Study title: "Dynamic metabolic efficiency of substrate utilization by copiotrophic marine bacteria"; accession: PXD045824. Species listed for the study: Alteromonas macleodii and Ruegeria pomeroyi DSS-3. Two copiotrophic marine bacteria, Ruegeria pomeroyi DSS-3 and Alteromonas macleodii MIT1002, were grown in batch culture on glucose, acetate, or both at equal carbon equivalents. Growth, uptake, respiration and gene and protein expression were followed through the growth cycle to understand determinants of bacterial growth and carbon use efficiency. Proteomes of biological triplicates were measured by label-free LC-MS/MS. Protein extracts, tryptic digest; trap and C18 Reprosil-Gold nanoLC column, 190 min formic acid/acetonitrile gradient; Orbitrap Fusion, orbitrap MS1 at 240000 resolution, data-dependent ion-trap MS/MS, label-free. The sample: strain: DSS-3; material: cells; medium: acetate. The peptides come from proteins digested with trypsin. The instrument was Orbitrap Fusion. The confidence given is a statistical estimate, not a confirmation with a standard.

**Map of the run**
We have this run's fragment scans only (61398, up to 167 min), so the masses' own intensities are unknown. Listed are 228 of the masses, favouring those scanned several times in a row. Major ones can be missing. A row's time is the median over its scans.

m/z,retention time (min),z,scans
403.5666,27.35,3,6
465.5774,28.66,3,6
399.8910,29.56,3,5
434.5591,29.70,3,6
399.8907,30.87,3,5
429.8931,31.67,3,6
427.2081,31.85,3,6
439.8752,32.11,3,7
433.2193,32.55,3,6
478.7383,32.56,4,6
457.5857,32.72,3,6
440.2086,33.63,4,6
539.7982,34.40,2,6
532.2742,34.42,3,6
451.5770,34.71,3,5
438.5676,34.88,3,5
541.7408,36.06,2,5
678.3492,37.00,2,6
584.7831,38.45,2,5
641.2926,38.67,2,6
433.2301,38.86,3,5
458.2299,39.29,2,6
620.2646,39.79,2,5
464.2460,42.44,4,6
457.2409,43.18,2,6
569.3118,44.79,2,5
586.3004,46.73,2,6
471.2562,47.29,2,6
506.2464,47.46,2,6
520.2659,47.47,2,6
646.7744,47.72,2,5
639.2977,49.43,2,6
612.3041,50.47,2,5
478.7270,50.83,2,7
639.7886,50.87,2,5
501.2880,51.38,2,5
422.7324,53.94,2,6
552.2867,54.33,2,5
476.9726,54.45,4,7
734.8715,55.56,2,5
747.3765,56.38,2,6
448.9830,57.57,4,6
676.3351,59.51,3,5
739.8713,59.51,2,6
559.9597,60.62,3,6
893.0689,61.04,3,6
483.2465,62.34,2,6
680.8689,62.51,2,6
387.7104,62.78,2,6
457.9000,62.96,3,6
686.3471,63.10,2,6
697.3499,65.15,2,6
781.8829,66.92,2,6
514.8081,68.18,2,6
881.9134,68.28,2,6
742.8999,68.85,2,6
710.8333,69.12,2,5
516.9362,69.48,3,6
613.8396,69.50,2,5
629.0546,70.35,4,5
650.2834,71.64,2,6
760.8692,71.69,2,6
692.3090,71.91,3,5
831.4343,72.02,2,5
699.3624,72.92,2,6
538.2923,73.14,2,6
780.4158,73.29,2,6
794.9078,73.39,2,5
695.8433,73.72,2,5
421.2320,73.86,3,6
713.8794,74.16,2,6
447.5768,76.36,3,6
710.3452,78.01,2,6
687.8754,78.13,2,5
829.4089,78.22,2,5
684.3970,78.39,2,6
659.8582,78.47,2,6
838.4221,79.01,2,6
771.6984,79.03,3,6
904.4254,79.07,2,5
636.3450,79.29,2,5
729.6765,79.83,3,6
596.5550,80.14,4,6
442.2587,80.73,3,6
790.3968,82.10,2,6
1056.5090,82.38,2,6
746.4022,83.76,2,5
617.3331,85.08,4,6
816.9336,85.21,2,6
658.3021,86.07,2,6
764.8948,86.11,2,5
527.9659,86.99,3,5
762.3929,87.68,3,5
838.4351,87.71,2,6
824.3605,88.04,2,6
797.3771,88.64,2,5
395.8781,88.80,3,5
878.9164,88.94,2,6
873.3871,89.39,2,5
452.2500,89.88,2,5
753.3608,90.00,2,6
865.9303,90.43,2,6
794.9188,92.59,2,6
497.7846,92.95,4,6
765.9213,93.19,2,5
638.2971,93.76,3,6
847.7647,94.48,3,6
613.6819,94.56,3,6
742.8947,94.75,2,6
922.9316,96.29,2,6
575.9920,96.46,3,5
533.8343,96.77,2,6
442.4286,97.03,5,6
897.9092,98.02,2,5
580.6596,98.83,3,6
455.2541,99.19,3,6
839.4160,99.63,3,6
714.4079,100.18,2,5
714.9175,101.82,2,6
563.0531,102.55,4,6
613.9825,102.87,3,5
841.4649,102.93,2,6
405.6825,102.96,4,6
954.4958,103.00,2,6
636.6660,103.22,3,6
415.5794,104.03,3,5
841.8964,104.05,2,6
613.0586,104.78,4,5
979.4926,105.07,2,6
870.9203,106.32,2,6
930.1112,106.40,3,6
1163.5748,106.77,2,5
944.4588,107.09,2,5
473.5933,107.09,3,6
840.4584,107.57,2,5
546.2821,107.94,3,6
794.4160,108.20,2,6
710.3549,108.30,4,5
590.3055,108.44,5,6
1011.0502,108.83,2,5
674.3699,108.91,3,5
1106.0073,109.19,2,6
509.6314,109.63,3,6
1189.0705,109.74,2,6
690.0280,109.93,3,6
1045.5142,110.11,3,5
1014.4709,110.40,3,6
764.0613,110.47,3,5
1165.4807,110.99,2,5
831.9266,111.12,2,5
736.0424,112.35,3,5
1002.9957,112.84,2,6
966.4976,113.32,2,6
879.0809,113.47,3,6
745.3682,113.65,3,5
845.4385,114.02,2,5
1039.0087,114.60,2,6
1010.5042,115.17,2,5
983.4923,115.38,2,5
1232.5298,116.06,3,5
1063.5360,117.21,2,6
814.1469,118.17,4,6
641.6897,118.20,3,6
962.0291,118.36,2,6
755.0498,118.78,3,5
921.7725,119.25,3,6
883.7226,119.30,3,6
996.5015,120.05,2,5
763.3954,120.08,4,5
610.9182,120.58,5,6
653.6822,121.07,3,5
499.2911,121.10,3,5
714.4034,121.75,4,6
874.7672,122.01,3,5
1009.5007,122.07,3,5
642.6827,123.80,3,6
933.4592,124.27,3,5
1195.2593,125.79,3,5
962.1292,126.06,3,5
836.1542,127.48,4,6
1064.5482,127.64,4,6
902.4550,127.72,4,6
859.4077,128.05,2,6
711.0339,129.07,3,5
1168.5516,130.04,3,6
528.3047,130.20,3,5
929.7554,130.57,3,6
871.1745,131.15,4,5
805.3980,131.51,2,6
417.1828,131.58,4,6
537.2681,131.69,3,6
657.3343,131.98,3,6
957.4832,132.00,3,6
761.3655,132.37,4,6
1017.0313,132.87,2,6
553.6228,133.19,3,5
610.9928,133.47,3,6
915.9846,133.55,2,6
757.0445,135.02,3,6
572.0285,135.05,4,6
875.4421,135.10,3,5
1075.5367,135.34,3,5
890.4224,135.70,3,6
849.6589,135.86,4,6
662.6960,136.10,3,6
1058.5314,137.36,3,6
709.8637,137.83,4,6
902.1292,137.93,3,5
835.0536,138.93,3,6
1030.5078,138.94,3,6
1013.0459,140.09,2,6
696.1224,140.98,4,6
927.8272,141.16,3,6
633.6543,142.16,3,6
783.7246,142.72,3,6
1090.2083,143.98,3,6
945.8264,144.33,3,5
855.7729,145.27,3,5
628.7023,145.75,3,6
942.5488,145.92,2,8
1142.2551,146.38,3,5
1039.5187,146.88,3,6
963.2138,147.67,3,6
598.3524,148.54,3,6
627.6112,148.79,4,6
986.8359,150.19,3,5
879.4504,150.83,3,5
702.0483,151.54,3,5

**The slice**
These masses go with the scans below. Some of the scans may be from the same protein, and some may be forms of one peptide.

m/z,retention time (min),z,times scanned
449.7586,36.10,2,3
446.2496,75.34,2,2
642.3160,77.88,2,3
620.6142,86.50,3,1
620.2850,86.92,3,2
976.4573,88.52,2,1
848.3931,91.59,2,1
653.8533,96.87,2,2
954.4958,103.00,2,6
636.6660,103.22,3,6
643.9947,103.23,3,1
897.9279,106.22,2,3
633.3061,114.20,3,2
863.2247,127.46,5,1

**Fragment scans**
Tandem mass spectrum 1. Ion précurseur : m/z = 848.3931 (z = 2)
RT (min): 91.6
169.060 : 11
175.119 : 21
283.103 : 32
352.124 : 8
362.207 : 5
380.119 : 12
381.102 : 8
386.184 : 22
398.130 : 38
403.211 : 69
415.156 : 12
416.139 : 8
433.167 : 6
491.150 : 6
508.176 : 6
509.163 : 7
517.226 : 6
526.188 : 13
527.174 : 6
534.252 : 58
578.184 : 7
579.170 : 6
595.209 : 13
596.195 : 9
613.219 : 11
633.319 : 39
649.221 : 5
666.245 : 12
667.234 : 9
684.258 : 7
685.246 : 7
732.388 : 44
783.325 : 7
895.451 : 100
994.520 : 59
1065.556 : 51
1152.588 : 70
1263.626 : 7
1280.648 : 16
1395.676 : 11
Possible sequences:
1. EGNDQSAVYVVMPMR, 99%
Fragment annotation: 895.451 (y7) | 1152.588 (y10) | 403.211 (y3) | 994.520 (y8) | 534.252 (y4) | 1065.556 (y9) | 732.388 (y6) | 633.319 (y5) | 398.130 (b4-18) | 283.103 (b3-18) | 386.184 (y3-17) | 175.119 (y1) | 1280.648 (y11) | 526.188 (b5-18) | 415.156 (int. GNDQ) | 1395.676 (y12) | 169.060 (b2-18) | 613.219 (b6-18) | 416.139 (b4) | 783.325 (b8-18) | 684.258 (b7-18) | 685.246 (b7-17) | 1263.626 (y11-17) | 517.226 (y4-17) | 527.174 (b5-17) | 362.207 (int. VYV)

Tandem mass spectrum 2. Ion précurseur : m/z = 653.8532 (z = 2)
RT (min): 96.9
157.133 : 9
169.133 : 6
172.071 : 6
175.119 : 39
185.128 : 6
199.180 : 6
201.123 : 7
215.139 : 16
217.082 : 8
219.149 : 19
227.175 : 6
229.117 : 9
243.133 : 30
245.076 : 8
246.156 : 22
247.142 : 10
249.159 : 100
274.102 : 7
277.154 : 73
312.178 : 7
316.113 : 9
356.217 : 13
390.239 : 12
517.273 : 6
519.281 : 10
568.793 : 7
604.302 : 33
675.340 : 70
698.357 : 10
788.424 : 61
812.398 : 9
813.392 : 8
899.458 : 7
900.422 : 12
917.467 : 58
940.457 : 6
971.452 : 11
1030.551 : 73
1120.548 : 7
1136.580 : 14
Possible sequences:
1. YLLEIASQVDR, 99%
Fragment annotation: 249.159 (a2) | 277.154 (b2) | 1030.551 (y9) | 675.340 (y6) | 788.424 (y7) | 917.467 (y8) | 175.119 (y1) | 604.302 (y5) | 243.133 (int. LE) | 215.139 (int. LE-28) | 356.217 (int. LLE) | 390.239 (b3) | 519.281 (b4) | 157.133 (int. IA-28) | 899.458 (y8-18) | 199.180 (int. LL-28) | 227.175 (int. LL) | 185.128 (int. IA) | 517.273 (y4)

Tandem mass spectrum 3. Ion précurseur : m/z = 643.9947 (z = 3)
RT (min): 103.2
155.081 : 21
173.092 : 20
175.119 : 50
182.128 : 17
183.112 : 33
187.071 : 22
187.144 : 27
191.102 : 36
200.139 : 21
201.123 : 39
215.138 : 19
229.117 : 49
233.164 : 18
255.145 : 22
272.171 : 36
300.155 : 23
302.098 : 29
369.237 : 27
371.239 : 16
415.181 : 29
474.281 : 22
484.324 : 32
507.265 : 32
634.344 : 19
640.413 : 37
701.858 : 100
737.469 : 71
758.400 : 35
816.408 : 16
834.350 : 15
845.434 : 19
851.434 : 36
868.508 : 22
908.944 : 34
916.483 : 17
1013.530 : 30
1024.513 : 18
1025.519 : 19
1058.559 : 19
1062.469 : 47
Possible sequences:
1. IDADLPAGATDMPGVIVPR plus a sodium ion in place of a proton (+21.982 Da), site not determined, 90%
Fragment annotation: 701.858 (y14(2+)) | 737.469 (y7) | 175.119 (y1) | 229.117 (b2) | 1062.469 (b11) | 201.123 (a2) | 640.413 (y6) | 272.171 (y2) | 851.434 (y17(2+)) | 758.400 (y15(2+)) | 908.944 (y18(2+)) | 484.324 (y4) | 302.098 (int. DAD) | 415.181 (b4) | 369.237 (y7(2+)) | 300.155 (b3) | 255.145 (y2-17) | 187.071 (int. DA) | 868.508 (y8) | 155.081 (int. PG) | 173.092 (int. AT) | 371.239 (y3)

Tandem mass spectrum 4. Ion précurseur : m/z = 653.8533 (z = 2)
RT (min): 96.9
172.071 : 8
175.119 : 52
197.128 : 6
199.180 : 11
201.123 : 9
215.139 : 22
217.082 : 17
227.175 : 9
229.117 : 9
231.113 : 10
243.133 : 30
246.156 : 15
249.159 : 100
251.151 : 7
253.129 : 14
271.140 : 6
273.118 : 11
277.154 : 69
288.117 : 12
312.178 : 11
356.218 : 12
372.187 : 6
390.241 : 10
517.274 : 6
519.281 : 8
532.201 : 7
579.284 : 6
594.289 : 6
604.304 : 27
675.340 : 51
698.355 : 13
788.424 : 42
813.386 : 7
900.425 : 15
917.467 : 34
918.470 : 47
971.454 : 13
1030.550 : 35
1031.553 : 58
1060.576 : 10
Same precursor as scan 2 and at about the same time. Shared peaks include that scan's b4, y1, y4, y5, y6, y7, y8 and y9.
Possible sequences:
1. YLLEIASQVDR, 99%
Fragment annotation: 249.159 (a2) | 277.154 (b2) | 175.119 (y1) | 675.340 (y6) | 788.424 (y7) | 1030.550 (y9) | 917.467 (y8) | 243.133 (int. LE) | 604.304 (y5) | 215.139 (int. LE-28) | 356.218 (int. LLE) | 199.180 (int. LL-28) | 273.118 (y2-17) | 390.241 (b3) | 227.175 (int. LL) | 519.281 (b4) | 517.274 (y4) | 372.187 (y3-17)

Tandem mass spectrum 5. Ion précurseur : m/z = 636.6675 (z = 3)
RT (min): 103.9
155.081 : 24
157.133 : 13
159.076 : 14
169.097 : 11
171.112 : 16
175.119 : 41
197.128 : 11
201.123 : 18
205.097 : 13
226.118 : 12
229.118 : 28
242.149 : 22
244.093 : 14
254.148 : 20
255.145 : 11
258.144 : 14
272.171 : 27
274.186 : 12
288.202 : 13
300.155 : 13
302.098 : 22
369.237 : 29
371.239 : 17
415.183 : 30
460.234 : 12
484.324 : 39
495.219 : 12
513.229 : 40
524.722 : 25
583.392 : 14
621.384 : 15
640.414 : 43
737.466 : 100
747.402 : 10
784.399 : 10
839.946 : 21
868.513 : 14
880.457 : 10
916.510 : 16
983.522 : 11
Against scan 3, the neutral mass is about 21.98 Da lighter. Recurring here: scan 3's y1, y2, y3, y4, y6, y7, y7(2+) and y8.
Possible sequences:
1. IDADLPAGATDMPGVIVPR, 99%
Fragment annotation: 737.466 (y7) | 640.414 (y6) | 175.119 (y1) | 513.229 (int. PAGATD) | 484.324 (y4) | 415.183 (b4) | 369.237 (y7(2+)) | 229.118 (b2) | 272.171 (y2) | 155.081 (int. PG) | 302.098 (int. DAD) | 254.148 (int. PGV) | 201.123 (a2) | 371.239 (y3) | 583.392 (y5) | 868.513 (y8) | 300.155 (b3) | 226.118 (int. PAG) | 255.145 (y2-17) | 169.097 (int. PA) | 197.128 (int. VP)

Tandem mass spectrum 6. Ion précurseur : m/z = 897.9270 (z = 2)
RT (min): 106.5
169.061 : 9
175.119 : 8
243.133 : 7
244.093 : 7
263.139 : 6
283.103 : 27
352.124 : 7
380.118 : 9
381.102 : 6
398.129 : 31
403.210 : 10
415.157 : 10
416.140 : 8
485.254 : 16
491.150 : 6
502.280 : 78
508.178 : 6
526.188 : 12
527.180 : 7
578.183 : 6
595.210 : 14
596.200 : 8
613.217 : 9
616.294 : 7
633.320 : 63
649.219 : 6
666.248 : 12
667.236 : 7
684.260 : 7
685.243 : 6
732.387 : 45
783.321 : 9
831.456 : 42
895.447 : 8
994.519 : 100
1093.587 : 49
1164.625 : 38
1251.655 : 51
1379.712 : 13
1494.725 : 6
Relative to scan 1, this peptide measures about 99.07 Da heavier. Recurring here: scan 1's b4. Shifted by that mass: scan 1's y3 to 502.280 (y4 here), y4 to 633.320 (y5 here), y5 to 732.387 (y6 here), y6 to 831.456 (y7 here), y7 to 994.519 (y8 here).
Possible sequences:
1. EGNDQSAVYVVMPMRV, 99%
Fragment annotation: 994.519 (y8) | 502.280 (y4) | 633.320 (y5) | 1251.655 (y11) | 1093.587 (y9) | 732.387 (y6) | 831.456 (y7) | 1164.625 (y10) | 398.129 (b4-18) | 283.103 (b3-18) | 485.254 (y4-17) | 1379.712 (y12) | 526.188 (b5-18) | 415.157 (int. GNDQ) | 169.061 (b2-18) | 613.217 (b6-18) | 783.321 (b8-18) | 416.140 (b4) | 244.093 (int. DQ) | 616.294 (y5-17) | 684.260 (b7-18) | 685.243 (b7-17) | 263.139 (int. VY)

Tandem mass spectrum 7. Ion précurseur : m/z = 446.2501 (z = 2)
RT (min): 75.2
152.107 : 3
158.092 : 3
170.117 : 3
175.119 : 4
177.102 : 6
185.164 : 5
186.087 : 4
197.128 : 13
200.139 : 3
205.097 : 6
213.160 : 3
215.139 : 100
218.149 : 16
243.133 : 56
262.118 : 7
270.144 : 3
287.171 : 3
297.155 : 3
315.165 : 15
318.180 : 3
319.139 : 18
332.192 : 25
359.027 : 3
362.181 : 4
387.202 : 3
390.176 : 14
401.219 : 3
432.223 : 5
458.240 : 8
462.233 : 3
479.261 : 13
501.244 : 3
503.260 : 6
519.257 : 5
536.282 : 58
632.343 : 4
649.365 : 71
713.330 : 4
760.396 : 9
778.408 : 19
Possible sequences:
1. LEIGFNAK, 99%
Fragment annotation: 215.139 (a2) | 649.365 (y6) | 536.282 (y5) | 243.133 (b2) | 332.192 (y3) | 778.408 (y7) | 319.139 (int. GFN) | 218.149 (y2) | 315.165 (y3-17) | 390.176 (int. GFNA) | 479.261 (y4) | 760.396 (y7-18) | 262.118 (int. FN) | 177.102 (int. GF-28) | 205.097 (int. GF) | 432.223 (int. IGFN) | 519.257 (y5-17) | 632.343 (y6-17) | 186.087 (int. NA) | 462.233 (y4-17) | 318.180 (int. IGF) | 158.092 (int. NA-28) | 200.139 (y2-18)

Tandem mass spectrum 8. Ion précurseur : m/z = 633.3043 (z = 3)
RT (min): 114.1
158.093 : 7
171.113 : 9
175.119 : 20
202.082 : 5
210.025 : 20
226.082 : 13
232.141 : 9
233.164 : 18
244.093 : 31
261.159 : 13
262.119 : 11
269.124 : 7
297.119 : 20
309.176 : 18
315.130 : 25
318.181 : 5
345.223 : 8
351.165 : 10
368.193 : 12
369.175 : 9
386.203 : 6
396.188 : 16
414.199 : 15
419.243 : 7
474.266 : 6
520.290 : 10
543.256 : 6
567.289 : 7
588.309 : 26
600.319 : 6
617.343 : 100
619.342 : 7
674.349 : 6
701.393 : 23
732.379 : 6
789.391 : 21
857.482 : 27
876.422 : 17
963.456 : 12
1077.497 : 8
Possible sequences:
1. ENAVFLFNSSGDPTLMR, 90%
Fragment annotation: 617.343 (y5) | 244.093 (b2) | 315.130 (b3) | 789.391 (y7) | 297.119 (b3-18) | 175.119 (y1) | 233.164 (int. FL-28) | 309.176 (y5(2+)) | 876.422 (y8) | 396.188 (b4-18) | 414.199 (b4) | 261.159 (int. FL) | 226.082 (b2-18) | 963.456 (y9) | 262.119 (int. FN) | 520.290 (y4) | 171.113 (int. AV) | 1077.497 (y10) | 158.093 (y1-17) | 419.243 (y3) | 543.256 (b5-18) | 386.203 (a4) | 600.319 (y5-17) | 674.349 (b6) | 318.181 (int. AVF) | 202.082 (int. NS)

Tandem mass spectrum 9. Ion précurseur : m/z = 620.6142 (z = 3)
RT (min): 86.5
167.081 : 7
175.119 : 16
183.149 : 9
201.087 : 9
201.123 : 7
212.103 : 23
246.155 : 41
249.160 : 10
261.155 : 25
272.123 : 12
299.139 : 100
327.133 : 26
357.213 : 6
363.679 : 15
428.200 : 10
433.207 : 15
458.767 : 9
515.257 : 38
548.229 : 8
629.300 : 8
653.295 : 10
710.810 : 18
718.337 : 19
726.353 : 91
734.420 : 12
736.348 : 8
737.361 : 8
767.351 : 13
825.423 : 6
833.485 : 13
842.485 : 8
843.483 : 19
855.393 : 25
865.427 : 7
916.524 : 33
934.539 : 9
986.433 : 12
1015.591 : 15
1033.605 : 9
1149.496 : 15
Possible sequences:
1. YYLN[+0.9840]GVYMHVADGDGGK, 99%
Fragment annotation: 299.139 (a2) | 327.133 (b2) | 261.155 (y3) | 855.393 (y9) | 718.337 (y8) | 710.810 (y14(2+)) | 433.207 (y5) | 1149.496 (y11) | 767.351 (y15(2+)) | 986.433 (y10) | 272.123 (int. N[+0.9840]GV) | 428.200 (y9(2+)) | 653.295 (y13(2+)) | 548.229 (y6)

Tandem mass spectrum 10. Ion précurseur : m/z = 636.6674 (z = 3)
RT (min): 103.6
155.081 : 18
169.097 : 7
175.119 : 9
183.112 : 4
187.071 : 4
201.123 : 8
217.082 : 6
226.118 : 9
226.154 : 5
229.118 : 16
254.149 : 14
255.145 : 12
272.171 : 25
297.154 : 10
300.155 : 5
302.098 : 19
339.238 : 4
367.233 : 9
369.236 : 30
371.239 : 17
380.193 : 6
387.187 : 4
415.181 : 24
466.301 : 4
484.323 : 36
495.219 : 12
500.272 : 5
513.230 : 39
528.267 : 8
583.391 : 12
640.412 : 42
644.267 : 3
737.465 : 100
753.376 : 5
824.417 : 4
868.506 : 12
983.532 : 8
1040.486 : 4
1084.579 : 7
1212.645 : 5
Same precursor as scan 5 and at about the same time. Shared peaks include that scan's y2, y3, y4, y5, y6, y7, y7(2+) and y8.
Possible sequences:
1. IDADLPAGATDMPGVIVPR, 99%
Fragment annotation: 737.465 (y7) | 640.412 (y6) | 513.230 (int. PAGATD) | 484.323 (y4) | 369.236 (y7(2+)) | 272.171 (y2) | 415.181 (b4) | 302.098 (int. DAD) | 155.081 (int. PG) | 371.239 (y3) | 229.118 (b2) | 254.149 (int. PGV) | 868.506 (y8) | 583.391 (y5) | 255.145 (y2-17) | 297.154 (int. PAGA) | 226.118 (int. PAG) | 175.119 (y1) | 367.233 (int. PGVI) | 201.123 (a2) | 983.532 (y9) | 528.267 (b5) | 169.097 (int. PA) | 1084.579 (y10) | 217.082 (int. TD) | 500.272 (a5) | 300.155 (b3) | 753.376 (b8) | 1212.645 (y12) | 824.417 (b9) | 1040.486 (b11) | 466.301 (int. PGVIV) | 387.187 (a4) | 187.071 (int. DA)

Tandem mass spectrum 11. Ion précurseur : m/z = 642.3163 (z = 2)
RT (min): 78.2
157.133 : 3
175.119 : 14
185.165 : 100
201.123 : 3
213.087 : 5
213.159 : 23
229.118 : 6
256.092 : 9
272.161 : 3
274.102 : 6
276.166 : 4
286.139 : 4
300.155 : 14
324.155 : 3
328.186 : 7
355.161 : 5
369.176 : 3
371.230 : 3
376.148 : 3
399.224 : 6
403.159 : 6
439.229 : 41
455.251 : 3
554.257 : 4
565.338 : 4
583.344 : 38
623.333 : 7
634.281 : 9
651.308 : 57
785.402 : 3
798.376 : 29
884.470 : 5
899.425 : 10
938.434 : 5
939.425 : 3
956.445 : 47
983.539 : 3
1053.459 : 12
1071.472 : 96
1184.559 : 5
Possible sequences:
1. VIDGTFPDYTR, 99%
Fragment annotation: 185.165 (a2) | 1071.472 (y9) | 651.308 (y5) | 956.445 (y8) | 439.229 (y3) | 798.376 (y6) | 213.159 (b2) | 175.119 (y1) | 1053.459 (y9-18) | 899.425 (y7) | 634.281 (y5-17) | 256.092 (int. DGT-18) | 328.186 (b3) | 274.102 (int. DGT) | 229.118 (int. ID) | 938.434 (y8-18) | 213.087 (int. PD) | 1184.559 (y10) | 276.166 (y2) | 286.139 (int. IDG) | 554.257 (y4) | 376.148 (int. PDY) | 201.123 (int. ID-28) | 939.425 (y8-17)

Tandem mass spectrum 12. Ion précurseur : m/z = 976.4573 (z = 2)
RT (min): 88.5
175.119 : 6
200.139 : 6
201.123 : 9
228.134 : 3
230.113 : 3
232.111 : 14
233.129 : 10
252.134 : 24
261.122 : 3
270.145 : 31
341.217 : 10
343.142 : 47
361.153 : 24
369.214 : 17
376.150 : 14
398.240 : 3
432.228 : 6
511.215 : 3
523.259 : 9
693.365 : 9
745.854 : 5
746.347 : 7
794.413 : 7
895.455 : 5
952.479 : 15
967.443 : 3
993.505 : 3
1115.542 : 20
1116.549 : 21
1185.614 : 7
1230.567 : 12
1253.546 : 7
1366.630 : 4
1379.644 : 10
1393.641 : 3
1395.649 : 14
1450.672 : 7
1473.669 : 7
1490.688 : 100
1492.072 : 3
Possible sequences: none found

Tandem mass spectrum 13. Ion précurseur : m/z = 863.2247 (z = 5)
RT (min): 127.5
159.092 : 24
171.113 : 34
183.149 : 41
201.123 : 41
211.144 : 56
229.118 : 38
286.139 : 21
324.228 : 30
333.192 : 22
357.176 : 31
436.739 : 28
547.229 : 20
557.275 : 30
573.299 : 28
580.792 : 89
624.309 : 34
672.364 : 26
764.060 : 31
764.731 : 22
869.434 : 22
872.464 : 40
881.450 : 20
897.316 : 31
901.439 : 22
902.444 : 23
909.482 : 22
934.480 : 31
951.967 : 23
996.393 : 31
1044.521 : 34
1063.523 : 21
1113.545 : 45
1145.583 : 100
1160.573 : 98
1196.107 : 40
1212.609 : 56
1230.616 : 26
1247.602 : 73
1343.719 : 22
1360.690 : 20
Possible sequences: none found
Several fragments fit a peptide of similar m/z: VAMLEHSIYSVISPEGC[+57.0215]ASILWK, charge 3, m/z 864.11; its peaks: 171.113 (b2) | 333.192 (y2) | 881.450 (b8) | 934.480 (y8) | 1044.521 (b9) | 1063.523 (y9) | 1160.573 (y10) | 1230.616 (b11) | 1247.602 (y11) | 1360.690 (y12)

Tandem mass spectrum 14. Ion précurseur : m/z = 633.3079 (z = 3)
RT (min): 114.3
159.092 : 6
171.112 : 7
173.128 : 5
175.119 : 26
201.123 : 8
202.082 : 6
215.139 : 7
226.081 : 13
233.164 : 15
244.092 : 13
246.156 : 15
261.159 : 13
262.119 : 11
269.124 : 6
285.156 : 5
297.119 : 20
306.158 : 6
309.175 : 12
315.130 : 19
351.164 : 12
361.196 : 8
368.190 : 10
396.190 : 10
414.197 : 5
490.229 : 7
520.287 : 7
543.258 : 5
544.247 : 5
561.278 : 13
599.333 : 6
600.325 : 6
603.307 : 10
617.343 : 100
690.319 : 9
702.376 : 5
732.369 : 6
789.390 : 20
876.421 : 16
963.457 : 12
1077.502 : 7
Same precursor as scan 8 and at about the same time. Recurring here: scan 8's y1, y4, y5, y5(2+), y7, y8, y9 and y10.
Possible sequences:
1. ENAVFLFNSSGDPTLMR, 99%
Fragment annotation: 617.343 (y5) | 175.119 (y1) | 297.119 (b3-18) | 789.390 (y7) | 315.130 (b3) | 876.421 (y8) | 233.164 (int. FL-28) | 226.081 (b2-18) | 261.159 (int. FL) | 244.092 (b2) | 963.457 (y9) | 309.175 (y5(2+)) | 262.119 (int. FN) | 396.190 (b4-18) | 520.287 (y4) | 171.112 (int. AV) | 215.139 (int. TL) | 1077.502 (y10) | 202.082 (int. NS) | 306.158 (y2) | 732.369 (y6) | 599.333 (y5-18) | 414.197 (b4) | 285.156 (int. NAV) | 543.258 (b5-18)

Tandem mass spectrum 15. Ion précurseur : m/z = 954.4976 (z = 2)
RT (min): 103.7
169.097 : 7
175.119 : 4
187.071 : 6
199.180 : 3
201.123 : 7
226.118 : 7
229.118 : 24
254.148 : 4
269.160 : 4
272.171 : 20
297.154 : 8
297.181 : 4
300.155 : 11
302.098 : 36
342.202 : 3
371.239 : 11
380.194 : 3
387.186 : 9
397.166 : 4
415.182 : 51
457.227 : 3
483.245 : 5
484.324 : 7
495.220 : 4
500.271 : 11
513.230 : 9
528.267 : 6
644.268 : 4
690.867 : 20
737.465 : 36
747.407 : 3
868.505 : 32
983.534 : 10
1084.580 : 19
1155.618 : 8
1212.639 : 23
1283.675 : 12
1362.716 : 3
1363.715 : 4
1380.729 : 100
The same neutral mass as scan 5, at another charge and at about the same time. The peaks in common include scan 5's b3, b4, y1, y2, y3, y4, y7 and y8.
Possible sequences:
1. IDADLPAGATDMPGVIVPR, 99%
Fragment annotation: 1380.729 (y14) | 415.182 (b4) | 737.465 (y7) | 302.098 (int. DAD) | 868.505 (y8) | 229.118 (b2) | 1212.639 (y12) | 690.867 (y14(2+)) | 272.171 (y2) | 1084.580 (y10) | 1283.675 (y13) | 371.239 (y3) | 500.271 (a5) | 300.155 (b3) | 983.534 (y9) | 387.186 (a4) | 513.230 (int. PAGATD) | 1155.618 (y11) | 297.154 (int. PAGA) | 484.324 (y4) | 169.097 (int. PA) | 226.118 (int. PAG) | 201.123 (a2) | 187.071 (int. DA) | 528.267 (b5) | 175.119 (y1) | 1363.715 (y14-18 13C) | 254.148 (int. PGV) | 1362.716 (y14-18) | 747.407 (y15(2+))

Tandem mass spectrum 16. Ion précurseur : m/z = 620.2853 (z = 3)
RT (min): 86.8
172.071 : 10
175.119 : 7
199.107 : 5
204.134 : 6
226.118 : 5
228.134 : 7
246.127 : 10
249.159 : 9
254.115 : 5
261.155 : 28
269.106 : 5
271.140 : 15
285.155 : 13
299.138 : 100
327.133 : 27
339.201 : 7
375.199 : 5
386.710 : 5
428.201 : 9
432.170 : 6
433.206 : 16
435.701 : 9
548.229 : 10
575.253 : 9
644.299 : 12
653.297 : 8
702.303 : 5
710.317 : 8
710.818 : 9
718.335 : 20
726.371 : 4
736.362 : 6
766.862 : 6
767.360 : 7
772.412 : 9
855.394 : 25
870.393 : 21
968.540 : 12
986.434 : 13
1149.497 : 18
Against scan 9, the neutral mass is about 0.99 Da lighter. The peaks in common include scan 9's y5, y6, y8, y9, y9(2+), y10, y11 and y13(2+). Shifted by that mass, divided by the ion's charge: scan 9's y14(2+) to 710.317, y15(2+) to 766.862.
Possible sequences:
1. YYLNGVYMHVADGDGGK, 99%
Fragment annotation: 299.138 (a2) | 261.155 (y3) | 327.133 (b2) | 855.394 (y9) | 718.335 (y8) | 1149.497 (y11) | 433.206 (y5) | 271.140 (int. NGV) | 285.155 (int. LNG) | 986.434 (y10) | 644.299 (y13-18(2+)) | 548.229 (y6) | 172.071 (int. NG) | 575.253 (y11(2+)) | 428.201 (y9(2+)) | 710.818 (y14(2+) 13C) | 710.317 (y14(2+)) | 653.297 (y13(2+)) | 767.360 (y15(2+) 13C) | 228.134 (int. LN) | 766.862 (y15(2+)) | 432.170 (int. YMH) | 204.134 (y2) | 269.106 (int. MH)

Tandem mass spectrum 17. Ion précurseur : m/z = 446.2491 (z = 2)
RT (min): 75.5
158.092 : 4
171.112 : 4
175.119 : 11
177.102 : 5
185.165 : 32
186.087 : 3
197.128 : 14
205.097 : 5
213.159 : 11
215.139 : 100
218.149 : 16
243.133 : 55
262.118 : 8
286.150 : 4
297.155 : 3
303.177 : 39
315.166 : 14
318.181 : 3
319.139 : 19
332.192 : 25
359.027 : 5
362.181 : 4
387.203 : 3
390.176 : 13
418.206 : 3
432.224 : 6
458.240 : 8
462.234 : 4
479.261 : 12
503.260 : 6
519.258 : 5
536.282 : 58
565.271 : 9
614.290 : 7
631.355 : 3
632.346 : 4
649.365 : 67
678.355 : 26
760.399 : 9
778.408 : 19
The same precursor as scan 7 and at about the same time. The peaks in common include that scan's b2, y2, y3, y4, y5, y6 and y7.
Possible sequences:
1. LEIGFNAK, 99%
Fragment annotation: 215.139 (a2) | 649.365 (y6) | 536.282 (y5) | 243.133 (b2) | 332.192 (y3) | 778.408 (y7) | 319.139 (int. GFN) | 218.149 (y2) | 315.166 (y3-17) | 390.176 (int. GFNA) | 479.261 (y4) | 760.399 (y7-18) | 262.118 (int. FN) | 432.224 (int. IGFN) | 205.097 (int. GF) | 177.102 (int. GF-28) | 519.258 (y5-17) | 158.092 (int. NA-28) | 462.234 (y4-17) | 171.112 (int. IG) | 186.087 (int. NA) | 318.181 (int. IGF)

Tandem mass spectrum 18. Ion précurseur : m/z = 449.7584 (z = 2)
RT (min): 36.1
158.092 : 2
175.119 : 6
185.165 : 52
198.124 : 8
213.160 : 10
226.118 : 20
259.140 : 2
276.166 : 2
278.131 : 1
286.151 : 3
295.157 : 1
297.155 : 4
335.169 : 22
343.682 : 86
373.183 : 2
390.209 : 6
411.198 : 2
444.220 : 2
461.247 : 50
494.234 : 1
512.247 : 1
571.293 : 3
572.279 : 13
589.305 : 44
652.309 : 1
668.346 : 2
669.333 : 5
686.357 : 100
Possible sequences:
1. VIPQANTR, 99%
Fragment annotation: 686.357 (y6) | 343.682 (y6(2+)) | 185.165 (a2) | 461.247 (y4) | 589.305 (y5) | 335.169 (y6-17(2+)) | 226.118 (int. PQ) | 572.279 (y5-17) | 213.160 (b2) | 198.124 (int. PQ-28) | 175.119 (y1) | 390.209 (y3) | 669.333 (y6-17) | 297.155 (int. PQA) | 286.151 (y5-18(2+)) | 571.293 (y5-18) | 276.166 (y2) | 259.140 (y2-17) | 373.183 (y3-17) | 411.198 (int. PQAN) | 668.346 (y6-18) | 444.220 (y4-17) | 158.092 (y1-17) | 512.247 (int. PQANT) | 295.157 (y5(2+))

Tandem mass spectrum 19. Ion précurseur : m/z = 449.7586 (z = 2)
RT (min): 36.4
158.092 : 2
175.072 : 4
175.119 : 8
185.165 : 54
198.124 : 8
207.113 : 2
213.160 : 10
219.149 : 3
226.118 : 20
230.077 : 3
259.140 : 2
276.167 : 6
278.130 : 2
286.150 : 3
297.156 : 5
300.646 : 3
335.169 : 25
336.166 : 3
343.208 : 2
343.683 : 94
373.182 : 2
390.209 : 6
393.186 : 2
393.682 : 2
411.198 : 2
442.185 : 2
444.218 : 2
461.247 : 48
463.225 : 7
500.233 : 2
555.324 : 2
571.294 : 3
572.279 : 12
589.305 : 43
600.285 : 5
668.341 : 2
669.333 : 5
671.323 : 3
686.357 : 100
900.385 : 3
Same precursor as scan 18 and at about the same time. The peaks in common include scan 18's b2, y1, y2, y3, y4, y5, y6 and y6(2+).
Possible sequences:
1. VIPQANTR, 99%
Fragment annotation: 686.357 (y6) | 343.683 (y6(2+)) | 185.165 (a2) | 461.247 (y4) | 589.305 (y5) | 335.169 (y6-17(2+)) | 226.118 (int. PQ) | 572.279 (y5-17) | 213.160 (b2) | 175.119 (y1) | 198.124 (int. PQ-28) | 390.209 (y3) | 276.167 (y2) | 669.333 (y6-17) | 297.156 (int. PQA) | 571.294 (y5-18) | 286.150 (y5-18(2+)) | 158.092 (y1-17) | 259.140 (y2-17) | 411.198 (int. PQAN) | 373.182 (y3-17) | 668.341 (y6-18) | 444.218 (y4-17)

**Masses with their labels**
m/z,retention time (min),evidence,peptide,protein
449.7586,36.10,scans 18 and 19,VIPQANTR,dnaN
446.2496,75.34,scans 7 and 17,LEIGFNAK,dnaN
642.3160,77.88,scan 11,VIDGTFPDYTR,dnaN
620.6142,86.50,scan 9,YYLN[+0.9840]GVYMHVADGDGGK,dnaN
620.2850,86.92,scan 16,YYLNGVYMHVADGDGGK,dnaN
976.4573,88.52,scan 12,unlabelled,-
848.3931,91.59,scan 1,EGNDQSAVYVVMPMR,dnaN
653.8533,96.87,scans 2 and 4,YLLEIASQVDR,dnaN
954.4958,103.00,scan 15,IDADLPAGATDMPGVIVPR,dnaN
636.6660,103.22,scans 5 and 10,IDADLPAGATDMPGVIVPR,dnaN
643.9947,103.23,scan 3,IDADLPAGATDMPGVIVPR with a sodium ion in place of a proton (+21.982 Da); the site is not settled,dnaN
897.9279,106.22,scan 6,EGNDQSAVYVVMPMRV,dnaN
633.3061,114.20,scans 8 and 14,ENAVFLFNSSGDPTLMR,dnaN
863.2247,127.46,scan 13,unlabelled,-

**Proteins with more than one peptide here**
- Scans 1, 2, 3, 4, 5, 6, 7, 8, 9, 10, 11, 14, 15, 16, 17, 18 and 19: 9 peptides of Beta sliding clamp (dnaN, Q5LWV3). These scans cover residues 154-170, 185-203, 242-260 and 321-372 of its 372 residues.